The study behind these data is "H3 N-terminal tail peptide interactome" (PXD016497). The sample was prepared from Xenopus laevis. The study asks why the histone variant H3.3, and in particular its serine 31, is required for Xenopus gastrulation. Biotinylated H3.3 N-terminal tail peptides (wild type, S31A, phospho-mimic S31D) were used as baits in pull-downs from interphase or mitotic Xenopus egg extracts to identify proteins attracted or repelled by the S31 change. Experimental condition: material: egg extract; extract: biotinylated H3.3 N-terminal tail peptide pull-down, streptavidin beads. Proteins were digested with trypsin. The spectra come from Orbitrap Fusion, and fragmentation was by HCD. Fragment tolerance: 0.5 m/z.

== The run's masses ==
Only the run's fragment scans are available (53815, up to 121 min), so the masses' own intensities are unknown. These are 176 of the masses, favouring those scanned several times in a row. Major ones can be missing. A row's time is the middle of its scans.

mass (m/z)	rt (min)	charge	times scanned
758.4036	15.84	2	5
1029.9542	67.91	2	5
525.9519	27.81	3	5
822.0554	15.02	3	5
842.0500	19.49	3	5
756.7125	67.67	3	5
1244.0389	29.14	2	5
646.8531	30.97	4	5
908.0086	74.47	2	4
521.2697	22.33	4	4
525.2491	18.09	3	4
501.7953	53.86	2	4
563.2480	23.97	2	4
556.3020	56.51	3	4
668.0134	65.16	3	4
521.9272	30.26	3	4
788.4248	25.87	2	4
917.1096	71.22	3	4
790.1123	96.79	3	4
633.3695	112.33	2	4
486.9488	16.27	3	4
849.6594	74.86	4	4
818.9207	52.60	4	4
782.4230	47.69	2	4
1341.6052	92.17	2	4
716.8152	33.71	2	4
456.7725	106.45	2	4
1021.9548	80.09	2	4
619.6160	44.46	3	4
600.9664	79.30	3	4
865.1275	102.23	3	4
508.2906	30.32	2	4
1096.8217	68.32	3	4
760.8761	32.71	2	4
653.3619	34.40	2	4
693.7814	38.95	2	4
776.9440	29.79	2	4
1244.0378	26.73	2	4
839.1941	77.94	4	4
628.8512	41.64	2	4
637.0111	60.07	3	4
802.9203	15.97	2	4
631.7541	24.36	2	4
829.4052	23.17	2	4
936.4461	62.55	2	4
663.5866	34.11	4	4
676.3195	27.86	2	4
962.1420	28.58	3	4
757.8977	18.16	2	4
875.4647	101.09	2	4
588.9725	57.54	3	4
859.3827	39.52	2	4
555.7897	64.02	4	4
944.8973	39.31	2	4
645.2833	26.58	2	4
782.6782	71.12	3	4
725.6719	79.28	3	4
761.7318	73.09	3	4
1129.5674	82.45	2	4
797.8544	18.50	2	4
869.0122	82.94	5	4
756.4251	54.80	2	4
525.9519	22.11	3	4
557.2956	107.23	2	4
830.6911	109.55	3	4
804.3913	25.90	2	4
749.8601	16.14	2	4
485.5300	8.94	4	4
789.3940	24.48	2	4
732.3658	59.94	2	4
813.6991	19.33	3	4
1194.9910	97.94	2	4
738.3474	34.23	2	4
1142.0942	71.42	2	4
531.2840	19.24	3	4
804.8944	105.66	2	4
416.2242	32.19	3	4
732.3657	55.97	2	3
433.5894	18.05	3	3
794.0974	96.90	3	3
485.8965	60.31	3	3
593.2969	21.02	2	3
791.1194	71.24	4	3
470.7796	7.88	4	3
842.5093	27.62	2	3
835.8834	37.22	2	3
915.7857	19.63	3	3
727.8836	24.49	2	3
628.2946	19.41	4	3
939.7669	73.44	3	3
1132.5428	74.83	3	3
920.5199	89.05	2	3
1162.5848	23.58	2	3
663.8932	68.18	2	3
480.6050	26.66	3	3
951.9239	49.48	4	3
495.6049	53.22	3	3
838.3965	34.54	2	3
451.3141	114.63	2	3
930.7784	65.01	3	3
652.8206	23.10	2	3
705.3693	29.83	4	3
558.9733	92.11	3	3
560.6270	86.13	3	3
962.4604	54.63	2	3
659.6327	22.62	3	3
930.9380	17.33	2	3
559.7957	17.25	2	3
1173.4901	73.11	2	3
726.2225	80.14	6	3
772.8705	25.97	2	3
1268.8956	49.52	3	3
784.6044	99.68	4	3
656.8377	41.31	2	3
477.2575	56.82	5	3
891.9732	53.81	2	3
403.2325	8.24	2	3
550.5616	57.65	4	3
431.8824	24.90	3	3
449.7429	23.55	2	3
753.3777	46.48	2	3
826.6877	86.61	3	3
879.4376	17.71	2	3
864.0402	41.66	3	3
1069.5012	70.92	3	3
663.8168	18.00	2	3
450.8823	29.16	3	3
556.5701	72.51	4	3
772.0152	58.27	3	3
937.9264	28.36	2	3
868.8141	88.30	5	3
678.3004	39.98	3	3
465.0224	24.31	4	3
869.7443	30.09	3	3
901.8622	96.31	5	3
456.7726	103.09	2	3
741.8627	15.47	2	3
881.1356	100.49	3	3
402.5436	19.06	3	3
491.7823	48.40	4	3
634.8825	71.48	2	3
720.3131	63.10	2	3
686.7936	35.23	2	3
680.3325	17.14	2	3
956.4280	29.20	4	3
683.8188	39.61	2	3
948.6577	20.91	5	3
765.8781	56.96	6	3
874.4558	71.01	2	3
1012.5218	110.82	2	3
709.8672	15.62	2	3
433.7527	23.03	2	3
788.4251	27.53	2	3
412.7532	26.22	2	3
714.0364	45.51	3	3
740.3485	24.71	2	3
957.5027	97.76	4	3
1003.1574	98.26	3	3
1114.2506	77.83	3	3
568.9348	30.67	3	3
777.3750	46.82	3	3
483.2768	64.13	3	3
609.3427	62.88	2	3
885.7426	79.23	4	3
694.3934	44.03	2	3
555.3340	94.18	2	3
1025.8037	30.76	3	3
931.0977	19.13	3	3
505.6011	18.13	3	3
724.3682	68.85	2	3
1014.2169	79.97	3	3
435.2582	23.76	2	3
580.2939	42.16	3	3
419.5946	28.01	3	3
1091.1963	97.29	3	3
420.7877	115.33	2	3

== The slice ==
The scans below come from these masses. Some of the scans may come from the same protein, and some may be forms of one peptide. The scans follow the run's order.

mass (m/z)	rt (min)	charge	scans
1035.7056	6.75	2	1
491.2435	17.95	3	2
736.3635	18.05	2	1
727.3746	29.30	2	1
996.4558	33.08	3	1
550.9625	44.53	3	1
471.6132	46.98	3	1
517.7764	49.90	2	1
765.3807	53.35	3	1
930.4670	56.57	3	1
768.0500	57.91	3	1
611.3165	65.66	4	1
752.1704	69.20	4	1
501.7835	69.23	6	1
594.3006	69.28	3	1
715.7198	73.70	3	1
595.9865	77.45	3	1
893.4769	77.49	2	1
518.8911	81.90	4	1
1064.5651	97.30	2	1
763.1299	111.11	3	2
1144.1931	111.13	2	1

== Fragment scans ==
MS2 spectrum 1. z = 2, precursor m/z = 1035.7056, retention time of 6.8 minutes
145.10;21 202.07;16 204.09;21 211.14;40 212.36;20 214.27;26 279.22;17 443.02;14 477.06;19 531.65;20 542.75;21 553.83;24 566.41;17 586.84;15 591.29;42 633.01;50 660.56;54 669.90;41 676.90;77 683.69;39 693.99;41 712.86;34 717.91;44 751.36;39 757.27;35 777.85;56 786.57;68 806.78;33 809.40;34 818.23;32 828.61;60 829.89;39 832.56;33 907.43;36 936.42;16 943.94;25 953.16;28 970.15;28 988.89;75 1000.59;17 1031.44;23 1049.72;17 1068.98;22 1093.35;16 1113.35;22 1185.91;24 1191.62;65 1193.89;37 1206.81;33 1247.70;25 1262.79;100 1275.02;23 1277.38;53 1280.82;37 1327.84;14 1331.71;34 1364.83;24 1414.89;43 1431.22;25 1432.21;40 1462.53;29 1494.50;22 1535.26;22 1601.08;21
Peak annotations: none
Peptide: no peptide assigned

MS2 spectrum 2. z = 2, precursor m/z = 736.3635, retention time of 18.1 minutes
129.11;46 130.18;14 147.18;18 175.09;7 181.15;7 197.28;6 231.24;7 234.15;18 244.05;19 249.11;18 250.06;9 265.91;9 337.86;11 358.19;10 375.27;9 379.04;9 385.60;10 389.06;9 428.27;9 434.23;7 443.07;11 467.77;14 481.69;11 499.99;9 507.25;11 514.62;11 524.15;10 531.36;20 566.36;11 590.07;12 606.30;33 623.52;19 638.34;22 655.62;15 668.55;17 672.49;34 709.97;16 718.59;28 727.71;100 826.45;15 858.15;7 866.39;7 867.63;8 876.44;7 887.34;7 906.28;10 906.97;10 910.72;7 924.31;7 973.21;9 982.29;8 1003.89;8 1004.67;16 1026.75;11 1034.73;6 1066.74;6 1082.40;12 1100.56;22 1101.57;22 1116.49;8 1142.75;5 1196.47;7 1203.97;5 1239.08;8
Peak annotations: {"y1": 147.18, "y2": 234.15, "y4": 434.23, "y5": 531.36, "y8": 866.39, "y10": 1100.56, "y12 2+": 672.49, "b2": 244.05, "b5": 606.30, "y1-H2O": 129.11, "b8-NH3": 924.31, "parent-H2O 2+": 727.71}
Peptide: QDQPHTSFPSLSK
ID confidence: 99%
Source protein: Late histone H2B.2.2 (XB5731801.S, A0A1L8ENU1)

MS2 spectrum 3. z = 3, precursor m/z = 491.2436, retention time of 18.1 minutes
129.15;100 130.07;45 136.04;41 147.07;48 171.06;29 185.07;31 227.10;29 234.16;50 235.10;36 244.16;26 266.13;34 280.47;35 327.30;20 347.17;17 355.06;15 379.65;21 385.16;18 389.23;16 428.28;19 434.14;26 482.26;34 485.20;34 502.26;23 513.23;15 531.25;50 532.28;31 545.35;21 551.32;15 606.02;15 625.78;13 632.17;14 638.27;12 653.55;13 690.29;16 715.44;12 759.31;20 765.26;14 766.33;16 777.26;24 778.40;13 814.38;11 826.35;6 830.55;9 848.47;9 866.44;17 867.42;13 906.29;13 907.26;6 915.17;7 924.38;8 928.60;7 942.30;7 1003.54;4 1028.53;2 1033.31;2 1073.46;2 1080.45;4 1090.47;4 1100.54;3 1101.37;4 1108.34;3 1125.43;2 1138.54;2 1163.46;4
The same neutral mass as scan 2, at another charge and at about the same time. Recurring here: that scan's b2, y1, y2, y4, y5, y8 and y10.
Peak annotations: {"y1": 147.07, "y2": 234.16, "y3": 347.17, "y4": 434.14, "y5": 531.25, "y5 2+": 266.13, "y7": 765.26, "y8": 866.44, "y9": 1003.54, "y9 2+": 502.26, "y10": 1100.54, "b2": 244.16, "b10": 1125.43, "y1-H2O": 129.15, "y5-H2O": 513.23, "b2-NH3": 227.10, "b3-NH3": 355.06, "b10-NH3": 1108.34, "y11-H2O 2+ or b5": 606.02, "parent-H2O 3+": 485.20}
Peptide: QDQPHTSFPSLSK
ID confidence: 99%
Source protein: Late histone H2B.2.2 (XB5731801.S, A0A1L8ENU1)

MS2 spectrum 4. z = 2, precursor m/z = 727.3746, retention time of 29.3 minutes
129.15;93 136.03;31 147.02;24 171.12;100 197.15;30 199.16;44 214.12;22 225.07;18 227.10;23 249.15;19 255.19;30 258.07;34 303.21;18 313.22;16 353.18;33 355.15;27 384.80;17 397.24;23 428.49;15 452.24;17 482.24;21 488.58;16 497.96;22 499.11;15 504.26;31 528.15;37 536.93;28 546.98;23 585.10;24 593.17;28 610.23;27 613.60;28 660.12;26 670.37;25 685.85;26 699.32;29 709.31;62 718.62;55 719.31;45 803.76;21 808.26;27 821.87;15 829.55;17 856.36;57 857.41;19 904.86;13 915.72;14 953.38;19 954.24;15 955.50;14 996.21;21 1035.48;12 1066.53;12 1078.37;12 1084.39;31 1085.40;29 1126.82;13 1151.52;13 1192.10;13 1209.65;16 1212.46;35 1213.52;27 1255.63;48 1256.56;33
Peak annotations: {"y1": 147.02, "y2": 303.21, "y5": 709.31, "y5 2+": 355.15, "y6": 856.36, "y7": 955.50, "y8": 1084.39, "y9": 1212.46, "b9": 1151.52, "y1-H2O": 129.15, "y8-H2O": 1066.53, "b2-NH3": 225.07, "b3-NH3": 353.18, "b4-NH3": 482.24, "a2": 214.12, "parent-H2O 2+": 718.62, "parent-NH3 2+": 719.31, "imm Y": 136.03, "y6 13C": 857.41, "y9 13C": 1213.52}
Peptide: QLQEVFENYRK
ID confidence: 99%
Source protein: Nucleoprotein TPR (tpr, Q5EE04)

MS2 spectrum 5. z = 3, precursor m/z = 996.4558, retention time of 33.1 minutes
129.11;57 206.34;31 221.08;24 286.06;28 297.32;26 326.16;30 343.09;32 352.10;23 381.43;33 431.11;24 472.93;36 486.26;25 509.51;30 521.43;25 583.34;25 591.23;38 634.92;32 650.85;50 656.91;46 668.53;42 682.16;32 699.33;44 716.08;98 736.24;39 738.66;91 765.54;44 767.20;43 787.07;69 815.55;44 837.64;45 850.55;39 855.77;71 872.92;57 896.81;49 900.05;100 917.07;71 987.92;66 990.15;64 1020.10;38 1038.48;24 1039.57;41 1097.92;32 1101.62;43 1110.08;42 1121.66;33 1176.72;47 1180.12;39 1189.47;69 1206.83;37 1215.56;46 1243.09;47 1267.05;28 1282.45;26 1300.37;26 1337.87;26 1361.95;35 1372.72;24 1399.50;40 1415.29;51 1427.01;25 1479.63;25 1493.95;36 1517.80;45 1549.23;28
Peak annotations: {"y3": 431.11, "y10": 1189.47, "b5": 668.53, "b12 2+": 736.24, "b13 2+": 787.07, "b15 2+": 900.05, "y2-NH3": 286.06, "a1": 129.11, "b8 2+ or b4-H2O": 521.43}
Peptide: RPREEEEDSTIETPEQIADDTDQQR
ID confidence: 85%
Source protein: Nucleoprotein TPR (tpr, Q5EE04)

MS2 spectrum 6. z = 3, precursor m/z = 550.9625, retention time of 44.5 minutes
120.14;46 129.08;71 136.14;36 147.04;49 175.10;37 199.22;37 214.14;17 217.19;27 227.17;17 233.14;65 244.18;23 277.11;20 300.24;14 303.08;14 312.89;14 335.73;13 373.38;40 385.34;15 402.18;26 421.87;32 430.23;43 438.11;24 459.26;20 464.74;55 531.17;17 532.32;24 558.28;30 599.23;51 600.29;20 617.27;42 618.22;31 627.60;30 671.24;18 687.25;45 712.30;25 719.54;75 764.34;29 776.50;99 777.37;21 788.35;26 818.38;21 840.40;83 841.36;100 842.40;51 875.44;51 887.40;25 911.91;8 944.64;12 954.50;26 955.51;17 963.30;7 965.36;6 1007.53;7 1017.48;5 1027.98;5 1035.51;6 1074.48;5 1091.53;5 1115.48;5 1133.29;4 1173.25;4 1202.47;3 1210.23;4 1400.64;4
Peak annotations: {"y1": 175.10, "y2": 303.08, "y3": 402.18, "y5": 617.27, "y6": 764.34, "y12 2+": 719.54, "y13 2+": 776.50, "b2": 214.14, "b8": 887.40, "b9-NH3": 1017.48, "imm F": 120.14}
Peptide: VNGFREALFSQVQR
ID confidence: 95%
Source protein: Proteasome activator complex subunit 2 (psme2.L, Q6GLW2)

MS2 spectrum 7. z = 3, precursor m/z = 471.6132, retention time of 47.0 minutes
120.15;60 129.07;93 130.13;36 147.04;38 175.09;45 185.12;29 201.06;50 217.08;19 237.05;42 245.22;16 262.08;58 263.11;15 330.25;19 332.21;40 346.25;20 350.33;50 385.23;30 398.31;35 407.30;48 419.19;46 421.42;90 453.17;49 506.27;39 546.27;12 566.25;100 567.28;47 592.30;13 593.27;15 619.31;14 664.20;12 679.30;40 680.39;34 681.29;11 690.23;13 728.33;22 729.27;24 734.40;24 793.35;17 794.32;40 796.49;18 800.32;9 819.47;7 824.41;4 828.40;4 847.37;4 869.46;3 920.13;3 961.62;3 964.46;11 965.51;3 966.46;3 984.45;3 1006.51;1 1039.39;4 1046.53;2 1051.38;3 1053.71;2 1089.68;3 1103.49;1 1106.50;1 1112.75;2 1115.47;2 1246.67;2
Peak annotations: {"y1": 147.04, "y3": 332.21, "y4": 419.19, "y5": 566.25, "y6": 679.30, "y7": 794.32, "y9": 964.46, "b2": 237.05, "b5": 506.27, "b6": 619.31, "b7": 734.40, "b8": 847.37, "y1-H2O": 129.07, "a8": 819.47, "imm F": 120.15, "y5 13C": 567.28, "y9 13C": 965.51}
Peptide: VHLVGIDIFSGKK
ID confidence: 99%
Source protein: a variant or close relative of Eukaryotic translation initiation factor 5A-1 (eif5a.L, Q7ZXG3)

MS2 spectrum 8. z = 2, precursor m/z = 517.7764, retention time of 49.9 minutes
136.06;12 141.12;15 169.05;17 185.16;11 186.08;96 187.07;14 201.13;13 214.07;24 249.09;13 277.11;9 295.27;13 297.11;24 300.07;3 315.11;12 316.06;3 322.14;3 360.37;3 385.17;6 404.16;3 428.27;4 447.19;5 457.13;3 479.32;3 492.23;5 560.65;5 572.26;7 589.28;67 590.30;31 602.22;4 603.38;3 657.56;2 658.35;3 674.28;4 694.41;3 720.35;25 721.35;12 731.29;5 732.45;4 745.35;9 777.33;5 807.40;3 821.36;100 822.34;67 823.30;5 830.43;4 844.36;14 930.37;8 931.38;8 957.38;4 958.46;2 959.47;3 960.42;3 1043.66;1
Peak annotations: {"y2": 322.14, "y4": 492.23, "y5": 589.28, "y5 2+": 295.27, "y6": 720.35, "y7": 821.36, "b2": 214.07, "b3": 315.11, "y3-NH3": 404.16, "y5-NH3": 572.26, "b3-H2O": 297.11, "b4-H2O": 428.27, "a2": 186.08, "y5 13C": 590.30, "y6 13C": 721.35, "y7 13C": 822.34}
Peptide: NVTMPAVFR
ID confidence: 99%
Source protein: Large ribosomal subunit protein uL4A (rpl4-a, P08429)

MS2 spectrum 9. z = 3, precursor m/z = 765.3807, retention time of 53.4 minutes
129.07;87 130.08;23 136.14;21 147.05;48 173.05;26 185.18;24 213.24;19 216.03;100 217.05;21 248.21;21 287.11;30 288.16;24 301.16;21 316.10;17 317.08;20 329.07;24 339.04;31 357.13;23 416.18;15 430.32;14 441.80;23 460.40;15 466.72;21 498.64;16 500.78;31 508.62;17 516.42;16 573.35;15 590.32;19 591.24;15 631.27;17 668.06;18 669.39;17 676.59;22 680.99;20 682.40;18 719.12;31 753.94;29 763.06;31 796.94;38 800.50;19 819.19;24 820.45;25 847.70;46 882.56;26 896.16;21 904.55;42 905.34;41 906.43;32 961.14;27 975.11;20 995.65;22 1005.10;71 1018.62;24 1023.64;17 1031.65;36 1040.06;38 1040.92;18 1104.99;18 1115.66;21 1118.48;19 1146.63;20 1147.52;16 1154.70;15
Peak annotations: {"y1": 147.05, "y2": 248.21, "y5": 591.24, "y10": 1146.63, "y14 2+": 796.94, "y15 2+": 847.70, "y16 2+": 904.55, "y17 2+": 961.14, "y19 2+": 1040.06, "b2": 216.03, "b3": 287.11, "b12 2+": 631.27, "y1-H2O": 129.07, "b4-NH3": 357.13, "y10 13C": 1147.52}
Peptide: TNASLNTCQSQLQSVKDDLTK
ID confidence: 99%
Source protein: Nucleoprotein TPR (tpr, Q5EE04)

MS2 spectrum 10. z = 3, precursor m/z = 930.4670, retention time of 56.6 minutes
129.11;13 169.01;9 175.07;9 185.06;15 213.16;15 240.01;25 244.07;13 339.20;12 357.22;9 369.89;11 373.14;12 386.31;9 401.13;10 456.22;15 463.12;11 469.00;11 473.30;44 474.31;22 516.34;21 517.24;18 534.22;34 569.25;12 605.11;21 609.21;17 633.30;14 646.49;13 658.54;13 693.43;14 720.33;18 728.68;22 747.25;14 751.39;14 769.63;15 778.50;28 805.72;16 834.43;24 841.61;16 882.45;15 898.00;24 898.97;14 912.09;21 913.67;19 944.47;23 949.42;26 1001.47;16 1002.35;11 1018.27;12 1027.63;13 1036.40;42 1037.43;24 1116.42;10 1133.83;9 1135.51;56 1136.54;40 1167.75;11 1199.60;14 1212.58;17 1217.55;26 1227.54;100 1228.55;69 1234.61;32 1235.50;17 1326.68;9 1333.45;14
Peak annotations: {"y1": 175.07, "y5": 517.24, "y7": 747.25, "y8": 834.43, "y9": 949.42, "y10": 1036.40, "y11": 1135.51, "y12": 1234.61, "b12": 1116.42, "b13": 1217.55, "b15 2+": 693.43, "b17 2+": 778.50, "y3-H2O": 357.22, "b17-H2O 2+": 769.63, "b20-H2O 2+": 912.09, "a11": 1001.47, "y10 13C": 1037.43, "y11 13C": 1136.54, "y12 13C": 1235.50}
Peptide: KSPGVSLDGSTSTPAAVVVSDSTEAAEAR
ID confidence: 99%
Source protein: Nucleoprotein TPR (tpr, Q5EE04)

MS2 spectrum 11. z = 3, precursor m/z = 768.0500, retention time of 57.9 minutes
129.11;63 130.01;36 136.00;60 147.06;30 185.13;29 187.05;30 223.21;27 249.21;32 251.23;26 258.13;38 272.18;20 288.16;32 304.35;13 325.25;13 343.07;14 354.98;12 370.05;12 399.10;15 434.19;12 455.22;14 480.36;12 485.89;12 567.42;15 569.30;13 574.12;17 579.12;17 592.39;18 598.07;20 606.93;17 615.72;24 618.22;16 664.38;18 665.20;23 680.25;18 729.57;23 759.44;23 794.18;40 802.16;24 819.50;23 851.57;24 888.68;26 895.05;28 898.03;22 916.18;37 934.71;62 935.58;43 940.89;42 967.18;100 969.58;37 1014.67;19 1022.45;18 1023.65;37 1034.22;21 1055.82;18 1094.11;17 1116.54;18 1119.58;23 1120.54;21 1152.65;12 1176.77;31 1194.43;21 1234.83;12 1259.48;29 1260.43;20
Peak annotations: {"y2": 272.18, "y11 2+": 680.25, "y12 2+": 729.57, "y13 2+": 794.18, "y14 2+": 851.57, "y15 2+": 916.18, "y19 2+": 1116.54, "b2": 129.11, "b3": 258.13, "b12 2+": 665.20, "b16 2+": 895.05, "y10 2+ or b11 2+": 615.72}
Peptide: AGELTEDEVERVVTIM[Oxidation]QNPR
ID confidence: 99%
Source protein: Small ribosomal subunit protein uS13 (rps18.L, Q6NTT2)

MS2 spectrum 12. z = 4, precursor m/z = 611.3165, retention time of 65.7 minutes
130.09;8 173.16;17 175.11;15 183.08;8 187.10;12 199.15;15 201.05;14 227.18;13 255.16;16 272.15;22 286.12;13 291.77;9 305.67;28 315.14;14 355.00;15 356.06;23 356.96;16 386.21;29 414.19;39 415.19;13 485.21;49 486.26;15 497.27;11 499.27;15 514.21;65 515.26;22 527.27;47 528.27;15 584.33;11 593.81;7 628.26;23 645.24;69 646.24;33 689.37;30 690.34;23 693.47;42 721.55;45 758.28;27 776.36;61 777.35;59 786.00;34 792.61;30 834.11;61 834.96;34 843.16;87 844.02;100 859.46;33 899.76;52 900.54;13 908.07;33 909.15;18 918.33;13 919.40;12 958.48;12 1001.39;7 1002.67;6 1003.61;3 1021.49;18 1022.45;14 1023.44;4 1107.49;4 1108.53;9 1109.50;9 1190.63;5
Peak annotations: {"y1": 175.11, "y2": 272.15, "y3": 386.21, "y4": 514.21, "y5": 645.24, "y6": 758.28, "y7": 859.46, "y8": 958.48, "y12 2+": 721.55, "y13 2+": 786.00, "y15 2+": 908.07, "y19 2+": 1108.53, "b4": 414.19, "b5": 527.27, "b6 2+": 315.14, "b9": 1001.39, "b12 2+": 693.47, "b14 2+": 792.61, "b15 2+": 843.16, "b16 2+": 899.76, "y2-NH3": 255.16, "y4-NH3": 497.27, "b15-H2O 2+": 834.11, "a5": 499.27, "b6 or y5-NH3": 628.26, "b4 13C": 415.19, "y4 13C": 515.26, "b5 13C": 528.27, "y5 13C": 646.24}
Peptide: RAGELTEDEVERVVTIMQNPR
ID confidence: 99%
Source protein: Small ribosomal subunit protein uS13 (rps18.L, Q6NTT2)

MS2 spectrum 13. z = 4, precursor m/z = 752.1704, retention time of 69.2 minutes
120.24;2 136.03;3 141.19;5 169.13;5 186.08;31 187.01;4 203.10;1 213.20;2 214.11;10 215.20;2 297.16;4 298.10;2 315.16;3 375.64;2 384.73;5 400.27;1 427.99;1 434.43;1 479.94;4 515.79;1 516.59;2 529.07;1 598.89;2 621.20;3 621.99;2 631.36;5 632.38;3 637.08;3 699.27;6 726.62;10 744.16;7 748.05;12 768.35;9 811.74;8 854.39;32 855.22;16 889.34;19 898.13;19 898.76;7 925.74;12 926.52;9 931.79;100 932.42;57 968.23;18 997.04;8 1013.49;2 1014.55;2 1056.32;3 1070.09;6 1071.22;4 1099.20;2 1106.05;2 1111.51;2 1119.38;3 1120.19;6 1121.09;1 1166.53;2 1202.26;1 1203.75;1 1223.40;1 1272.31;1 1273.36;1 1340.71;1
Peak annotations: {"y5": 631.36, "y6": 768.35, "y6 2+": 384.73, "y22 3+": 854.39, "y23 3+": 898.13, "y24 3+": 931.79, "b2": 214.11, "b3": 315.16, "b18 2+": 997.04, "b19 2+": 1070.09, "y24-H2O 3+": 925.74, "b3-H2O": 297.16, "a2": 186.08, "parent-H2O 4+": 748.05, "imm F": 120.24}
Peptide: NVTMPAVFRAPIRPDIVNFVHTNLRK
ID confidence: 90%
Source protein: Large ribosomal subunit protein uL4A (rpl4-a, P08429)

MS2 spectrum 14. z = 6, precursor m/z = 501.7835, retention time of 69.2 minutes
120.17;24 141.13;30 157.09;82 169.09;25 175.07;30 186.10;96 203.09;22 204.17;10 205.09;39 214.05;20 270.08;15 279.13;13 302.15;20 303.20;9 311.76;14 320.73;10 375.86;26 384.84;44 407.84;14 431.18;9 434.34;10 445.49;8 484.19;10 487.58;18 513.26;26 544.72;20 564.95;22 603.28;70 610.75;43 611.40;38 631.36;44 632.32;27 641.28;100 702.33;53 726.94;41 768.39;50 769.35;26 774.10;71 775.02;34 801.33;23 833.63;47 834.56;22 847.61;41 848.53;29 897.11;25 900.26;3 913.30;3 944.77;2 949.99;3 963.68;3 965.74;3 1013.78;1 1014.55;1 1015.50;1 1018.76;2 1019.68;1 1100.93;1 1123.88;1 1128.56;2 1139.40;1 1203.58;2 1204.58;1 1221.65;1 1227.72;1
Same neutral mass as scan 13, in a different charge state and at about the same time. The peaks in common include scan 13's b2, y5, y6 and y6 2+.
Peak annotations: {"y5": 631.36, "y6": 768.39, "y6 2+": 384.84, "y7 2+": 434.34, "y10": 1227.72, "b2": 214.05, "b10 2+": 544.72, "b15 2+": 833.63, "y4-NH3": 513.26, "a2": 186.10, "imm F": 120.17, "y6 13C": 769.35}
Peptide: NVTMPAVFRAPIRPDIVNFVHTNLRK
ID confidence: 90%
Source protein: Large ribosomal subunit protein uL4A (rpl4-a, P08429)

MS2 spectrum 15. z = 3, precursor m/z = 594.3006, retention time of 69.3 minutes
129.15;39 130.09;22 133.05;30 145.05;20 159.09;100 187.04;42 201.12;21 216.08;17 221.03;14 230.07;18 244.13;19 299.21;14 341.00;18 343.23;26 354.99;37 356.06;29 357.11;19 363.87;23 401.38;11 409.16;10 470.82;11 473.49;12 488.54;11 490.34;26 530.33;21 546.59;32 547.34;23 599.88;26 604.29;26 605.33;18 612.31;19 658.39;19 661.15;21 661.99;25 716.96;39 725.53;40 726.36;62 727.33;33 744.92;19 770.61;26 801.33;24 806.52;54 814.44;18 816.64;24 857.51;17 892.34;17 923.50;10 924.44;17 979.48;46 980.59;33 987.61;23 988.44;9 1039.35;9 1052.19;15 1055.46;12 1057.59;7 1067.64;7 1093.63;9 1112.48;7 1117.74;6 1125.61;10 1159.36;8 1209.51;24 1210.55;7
Peak annotations: {"y3": 401.38, "y3 2+": 201.12, "y4": 530.33, "y5": 658.39, "y7": 892.34, "y8": 979.48, "y8 2+": 490.34, "y10 2+": 604.29, "y12 2+": 726.36, "b2": 145.05, "y13 3+ or y9 2+": 546.59, "imm W": 159.09, "y8 13C": 980.59}
Peptide: SGWENDISSFKEIIR
ID confidence: 99%
Source protein: Tetratricopeptide repeat protein 27 (ttc27.L, A0A1L8G7S0)

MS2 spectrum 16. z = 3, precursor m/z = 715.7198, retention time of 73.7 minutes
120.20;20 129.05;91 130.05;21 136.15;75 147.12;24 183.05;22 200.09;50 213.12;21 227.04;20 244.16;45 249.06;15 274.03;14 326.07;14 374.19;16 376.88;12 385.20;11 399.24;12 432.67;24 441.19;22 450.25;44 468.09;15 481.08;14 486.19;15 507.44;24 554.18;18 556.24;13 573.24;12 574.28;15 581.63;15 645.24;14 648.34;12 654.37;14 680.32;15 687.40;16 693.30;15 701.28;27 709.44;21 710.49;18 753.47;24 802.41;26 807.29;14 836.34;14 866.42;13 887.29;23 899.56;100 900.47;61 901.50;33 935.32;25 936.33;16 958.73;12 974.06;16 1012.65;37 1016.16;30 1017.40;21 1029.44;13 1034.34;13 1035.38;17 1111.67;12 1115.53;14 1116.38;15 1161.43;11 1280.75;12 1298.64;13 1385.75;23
Peak annotations: {"y1": 147.12, "y3": 374.19, "y5": 574.28, "y6": 687.40, "y7": 802.41, "y8": 899.56, "y8 2+": 450.25, "y9": 1012.65, "y10": 1111.67, "y13 2+": 693.30, "b10": 1034.34, "y1-H2O": 129.05, "b5-H2O": 573.24, "b11-H2O": 1115.53, "a2": 200.09, "y14 3+ or y4-NH3": 486.19, "y10 2+ or y5-H2O": 556.24, "imm F": 120.20, "y8 13C": 900.47}
Peptide: QVFTDVASGEVLPDLAEKVK
ID confidence: 90%
Source protein: Tetratricopeptide repeat protein 27 (ttc27.L, A0A1L8G7S0)

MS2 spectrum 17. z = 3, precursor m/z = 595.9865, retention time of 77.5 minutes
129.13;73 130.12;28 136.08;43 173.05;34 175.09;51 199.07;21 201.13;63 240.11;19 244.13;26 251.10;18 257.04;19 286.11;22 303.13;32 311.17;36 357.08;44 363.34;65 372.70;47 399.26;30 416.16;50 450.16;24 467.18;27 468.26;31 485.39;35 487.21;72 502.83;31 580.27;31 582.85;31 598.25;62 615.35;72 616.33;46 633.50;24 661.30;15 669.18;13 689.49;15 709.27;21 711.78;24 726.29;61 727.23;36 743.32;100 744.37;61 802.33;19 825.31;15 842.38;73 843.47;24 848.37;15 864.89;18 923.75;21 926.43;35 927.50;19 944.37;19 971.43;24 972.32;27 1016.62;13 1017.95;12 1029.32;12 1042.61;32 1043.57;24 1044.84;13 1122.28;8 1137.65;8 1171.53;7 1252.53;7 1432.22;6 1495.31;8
Peak annotations: {"y1": 175.09, "y2": 303.13, "y4": 487.21, "y4 2+": 244.13, "y5": 615.35, "y6": 743.32, "y7": 842.38, "y8": 971.43, "y9": 1042.61, "b9": 944.37, "b11": 1171.53, "y2-NH3": 286.11, "y11-H2O 2+": 633.50, "b2-NH3": 199.07, "b3-H2O": 311.17, "b9-H2O": 926.43, "b7 2+ or y6 2+": 372.70, "b4 or y3": 416.16, "b6-H2O or y5-NH3": 598.25, "y7 13C": 843.47, "b9-H2O 13C": 927.50}
Peptide: QSLSSLQAEVQQALQR
ID confidence: 99%
Source protein: Nucleoprotein TPR (tpr, Q5EE04)

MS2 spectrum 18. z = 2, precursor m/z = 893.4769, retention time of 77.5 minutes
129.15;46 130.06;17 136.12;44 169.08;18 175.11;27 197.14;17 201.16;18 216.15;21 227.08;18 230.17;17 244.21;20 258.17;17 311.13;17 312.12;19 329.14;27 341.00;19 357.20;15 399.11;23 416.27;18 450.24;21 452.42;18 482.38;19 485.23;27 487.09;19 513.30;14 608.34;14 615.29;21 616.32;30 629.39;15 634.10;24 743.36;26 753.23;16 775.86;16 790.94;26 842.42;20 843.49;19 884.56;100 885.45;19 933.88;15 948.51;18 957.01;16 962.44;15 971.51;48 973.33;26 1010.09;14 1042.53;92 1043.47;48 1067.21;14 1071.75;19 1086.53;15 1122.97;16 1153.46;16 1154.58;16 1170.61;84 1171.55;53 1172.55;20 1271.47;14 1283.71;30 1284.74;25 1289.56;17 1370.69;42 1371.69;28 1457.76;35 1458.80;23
The same neutral mass as scan 17, at another charge and at about the same time. Recurring here: scan 17's y1, y5, y6, y7, y8 and y9.
Peak annotations: {"y1": 175.11, "y5": 615.29, "y6": 743.36, "y7": 842.42, "y8": 971.51, "y9": 1042.53, "y10": 1170.61, "y11": 1283.71, "y12": 1370.69, "y13": 1457.76, "b2": 216.15, "b3": 329.14, "b6": 616.32, "b3-H2O": 311.13, "b3-NH3": 312.12, "b4-NH3": 399.11, "b5-H2O": 485.23, "y3 or b4": 416.27, "parent-H2O 2+": 884.56, "y11 13C": 1284.74, "y12 13C": 1371.69, "y13 13C": 1458.80}
Peptide: QSLSSLQAEVQQALQR
ID confidence: 99%
Source protein: Nucleoprotein TPR (tpr, Q5EE04)

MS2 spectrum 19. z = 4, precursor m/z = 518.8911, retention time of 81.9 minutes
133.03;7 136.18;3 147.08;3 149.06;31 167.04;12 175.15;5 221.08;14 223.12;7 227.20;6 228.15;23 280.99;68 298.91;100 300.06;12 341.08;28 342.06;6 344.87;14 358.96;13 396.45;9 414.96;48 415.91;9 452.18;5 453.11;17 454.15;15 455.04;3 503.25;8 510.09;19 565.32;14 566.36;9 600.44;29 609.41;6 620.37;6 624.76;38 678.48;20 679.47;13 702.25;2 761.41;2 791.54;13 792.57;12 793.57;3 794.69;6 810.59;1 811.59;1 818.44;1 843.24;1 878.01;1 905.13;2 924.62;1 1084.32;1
Peak annotations: none
Peptide: unassigned

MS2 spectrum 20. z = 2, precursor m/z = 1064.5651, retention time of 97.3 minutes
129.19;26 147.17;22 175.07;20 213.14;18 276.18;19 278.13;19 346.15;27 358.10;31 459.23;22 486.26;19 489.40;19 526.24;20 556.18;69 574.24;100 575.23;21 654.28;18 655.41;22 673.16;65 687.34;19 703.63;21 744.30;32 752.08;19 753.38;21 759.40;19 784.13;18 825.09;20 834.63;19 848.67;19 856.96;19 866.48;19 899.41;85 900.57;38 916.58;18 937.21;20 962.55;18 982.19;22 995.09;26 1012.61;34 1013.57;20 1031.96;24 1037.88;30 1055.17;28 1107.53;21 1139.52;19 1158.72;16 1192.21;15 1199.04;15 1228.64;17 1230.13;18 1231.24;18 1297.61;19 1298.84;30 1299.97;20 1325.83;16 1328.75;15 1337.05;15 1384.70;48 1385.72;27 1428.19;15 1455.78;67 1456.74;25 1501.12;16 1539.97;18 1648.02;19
Against scan 16, this peptide measures about 17.02 Da lighter. The peaks in common include that scan's y1, y6, y8 and y9.
Peak annotations: {"y1": 147.17, "y6": 687.34, "y8": 899.41, "y9": 1012.61, "y12": 1297.61, "y13": 1384.70, "y14": 1455.78, "b3": 358.10, "b4": 459.23, "b6": 673.16, "b7": 744.30, "y1-H2O": 129.19, "y4-NH3": 486.26, "b6-H2O": 655.41, "b5-H2O or y10 2+": 556.18, "b5 or y5": 574.24, "y8 13C": 900.57, "y9 13C": 1013.57, "y13 13C": 1385.72, "y14 13C": 1456.74}
Peptide: [Gln->pyro-Glu]-QVFTDVASGEVLPDLAEKVK
ID confidence: 99%
Source protein: Tetratricopeptide repeat protein 27 (ttc27.L, A0A1L8G7S0)

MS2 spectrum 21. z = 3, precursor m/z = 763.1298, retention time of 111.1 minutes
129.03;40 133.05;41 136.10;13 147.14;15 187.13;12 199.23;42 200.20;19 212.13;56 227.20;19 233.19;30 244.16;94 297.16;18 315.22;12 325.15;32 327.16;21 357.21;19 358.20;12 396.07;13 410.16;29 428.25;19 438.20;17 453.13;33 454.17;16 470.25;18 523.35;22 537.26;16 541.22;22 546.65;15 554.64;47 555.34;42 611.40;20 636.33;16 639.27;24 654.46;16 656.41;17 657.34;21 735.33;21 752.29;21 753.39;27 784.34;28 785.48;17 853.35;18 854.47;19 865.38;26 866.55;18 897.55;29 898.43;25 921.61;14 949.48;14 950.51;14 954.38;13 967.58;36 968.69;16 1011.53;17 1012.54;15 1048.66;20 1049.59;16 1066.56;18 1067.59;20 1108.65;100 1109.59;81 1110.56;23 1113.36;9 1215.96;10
Peak annotations: {"y1": 147.14, "y2": 244.16, "y3": 357.21, "y4": 470.25, "y6": 656.41, "y7": 784.34, "y8": 897.55, "y9": 1011.53, "y10": 1108.65, "y10 2+": 555.34, "y11 2+": 611.40, "b2": 227.20, "b6": 541.22, "b7": 654.46, "b9": 853.35, "b11": 967.58, "b12": 1066.56, "y1-H2O": 129.03, "b6-H2O": 523.35, "b7-H2O": 636.33, "a2": 199.23, "y7 13C": 785.48, "b11 13C": 968.69, "y10 13C": 1109.59}
Peptide: LLGGVTIAQGGVLPNIQSVLLPK
ID confidence: 99%
Source protein: Histone H4 (LOC121402047, A0A8J1MPN6)

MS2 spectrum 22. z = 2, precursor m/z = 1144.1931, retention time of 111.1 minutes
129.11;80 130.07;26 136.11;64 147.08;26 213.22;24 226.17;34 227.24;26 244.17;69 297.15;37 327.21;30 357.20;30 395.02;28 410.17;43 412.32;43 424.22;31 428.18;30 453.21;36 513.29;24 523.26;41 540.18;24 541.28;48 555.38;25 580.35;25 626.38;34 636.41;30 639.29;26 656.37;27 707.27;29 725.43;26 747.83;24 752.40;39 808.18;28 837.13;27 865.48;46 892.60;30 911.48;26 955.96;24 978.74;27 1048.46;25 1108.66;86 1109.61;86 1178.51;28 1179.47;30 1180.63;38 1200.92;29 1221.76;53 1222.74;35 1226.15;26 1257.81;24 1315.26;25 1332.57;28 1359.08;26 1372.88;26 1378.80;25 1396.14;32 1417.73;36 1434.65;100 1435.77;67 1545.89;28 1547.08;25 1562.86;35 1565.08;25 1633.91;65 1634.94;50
Same neutral mass as scan 21, in a different charge state and at about the same time. The peaks in common include scan 21's b6, y1, y2, y3, y6 and y10.
Peak annotations: {"y1": 147.08, "y2": 244.17, "y3": 357.20, "y6": 656.37, "y10": 1108.66, "y11": 1221.76, "y14": 1434.65, "y15": 1562.86, "y16": 1633.91, "b6": 541.28, "b8": 725.43, "y1-H2O": 129.11, "y2-H2O": 226.17, "y6-NH3": 639.29, "y15-NH3": 1545.89, "b6-H2O": 523.26, "b7-H2O": 636.41, "b8-H2O": 707.27, "b10-H2O": 892.60, "a6": 513.29, "a7": 626.38, "y11 13C": 1222.74, "y14 13C": 1435.77, "y15-NH3 13C": 1547.08, "y16 13C": 1634.94}
Peptide: LLGGVTIAQGGVLPNIQSVLLPK
ID confidence: 99%
Source protein: Histone H4 (LOC121402047, A0A8J1MPN6)

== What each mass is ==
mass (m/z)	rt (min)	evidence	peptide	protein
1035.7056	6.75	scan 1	unassigned	-
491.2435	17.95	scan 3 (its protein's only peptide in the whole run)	QDQPHTSFPSLSK	Late histone H2B.2.2 (A0A1L8ENU1) (rests on one peptide)
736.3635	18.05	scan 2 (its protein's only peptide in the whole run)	QDQPHTSFPSLSK	Late histone H2B.2.2 (A0A1L8ENU1) (rests on one peptide)
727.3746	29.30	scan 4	QLQEVFENYRK	tpr
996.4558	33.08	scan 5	RPREEEEDSTIETPEQIADDTDQQR	tpr
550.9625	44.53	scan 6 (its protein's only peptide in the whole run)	VNGFREALFSQVQR	psme2.L (rests on one peptide)
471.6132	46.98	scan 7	VHLVGIDIFSGKK	a variant or close relative of eif5a.L
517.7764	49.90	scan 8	NVTMPAVFR	rpl4-a
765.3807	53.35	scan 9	TNASLNTCQSQLQSVKDDLTK	tpr
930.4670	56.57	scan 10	KSPGVSLDGSTSTPAAVVVSDSTEAAEAR	tpr
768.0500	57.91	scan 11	AGELTEDEVERVVTIM[Oxidation]QNPR	rps18.L
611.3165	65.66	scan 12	RAGELTEDEVERVVTIMQNPR	rps18.L
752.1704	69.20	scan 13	NVTMPAVFRAPIRPDIVNFVHTNLRK	rpl4-a
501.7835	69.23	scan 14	NVTMPAVFRAPIRPDIVNFVHTNLRK	rpl4-a
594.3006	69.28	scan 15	SGWENDISSFKEIIR	ttc27.L
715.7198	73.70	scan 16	QVFTDVASGEVLPDLAEKVK	ttc27.L
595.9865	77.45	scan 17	QSLSSLQAEVQQALQR	tpr
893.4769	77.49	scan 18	QSLSSLQAEVQQALQR	tpr
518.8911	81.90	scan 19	unassigned	-
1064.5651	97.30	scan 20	[Gln->pyro-Glu]-QVFTDVASGEVLPDLAEKVK	ttc27.L
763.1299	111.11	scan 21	LLGGVTIAQGGVLPNIQSVLLPK	Histone H4 (A0A8J1MPN6)
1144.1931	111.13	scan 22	LLGGVTIAQGGVLPNIQSVLLPK	Histone H4 (A0A8J1MPN6)

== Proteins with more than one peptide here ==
- Scans 4, 5, 9, 10, 17 and 18: 5 peptides of Nucleoprotein TPR (tpr, Q5EE04). These scans cover residues 315-343, 348-358, 713-728, 1057-1077 and 1490-1514 of its 1997 residues.
- Scans 8, 13 and 14: 2 peptides of Large ribosomal subunit protein uL4A (rpl4-a, P08429). These scans cover residues 25-50 of its 396 residues.
- Scans 11 and 12: 2 peptides of Small ribosomal subunit protein uS13 (rps18.L, Q6NTT2). These scans cover residues 55-75 of its 152 residues.
- Scans 15, 16 and 20: 2 peptides of Tetratricopeptide repeat protein 27 (ttc27.L, A0A1L8G7S0). These scans cover residues 745-759 and 801-820 of its 840 residues.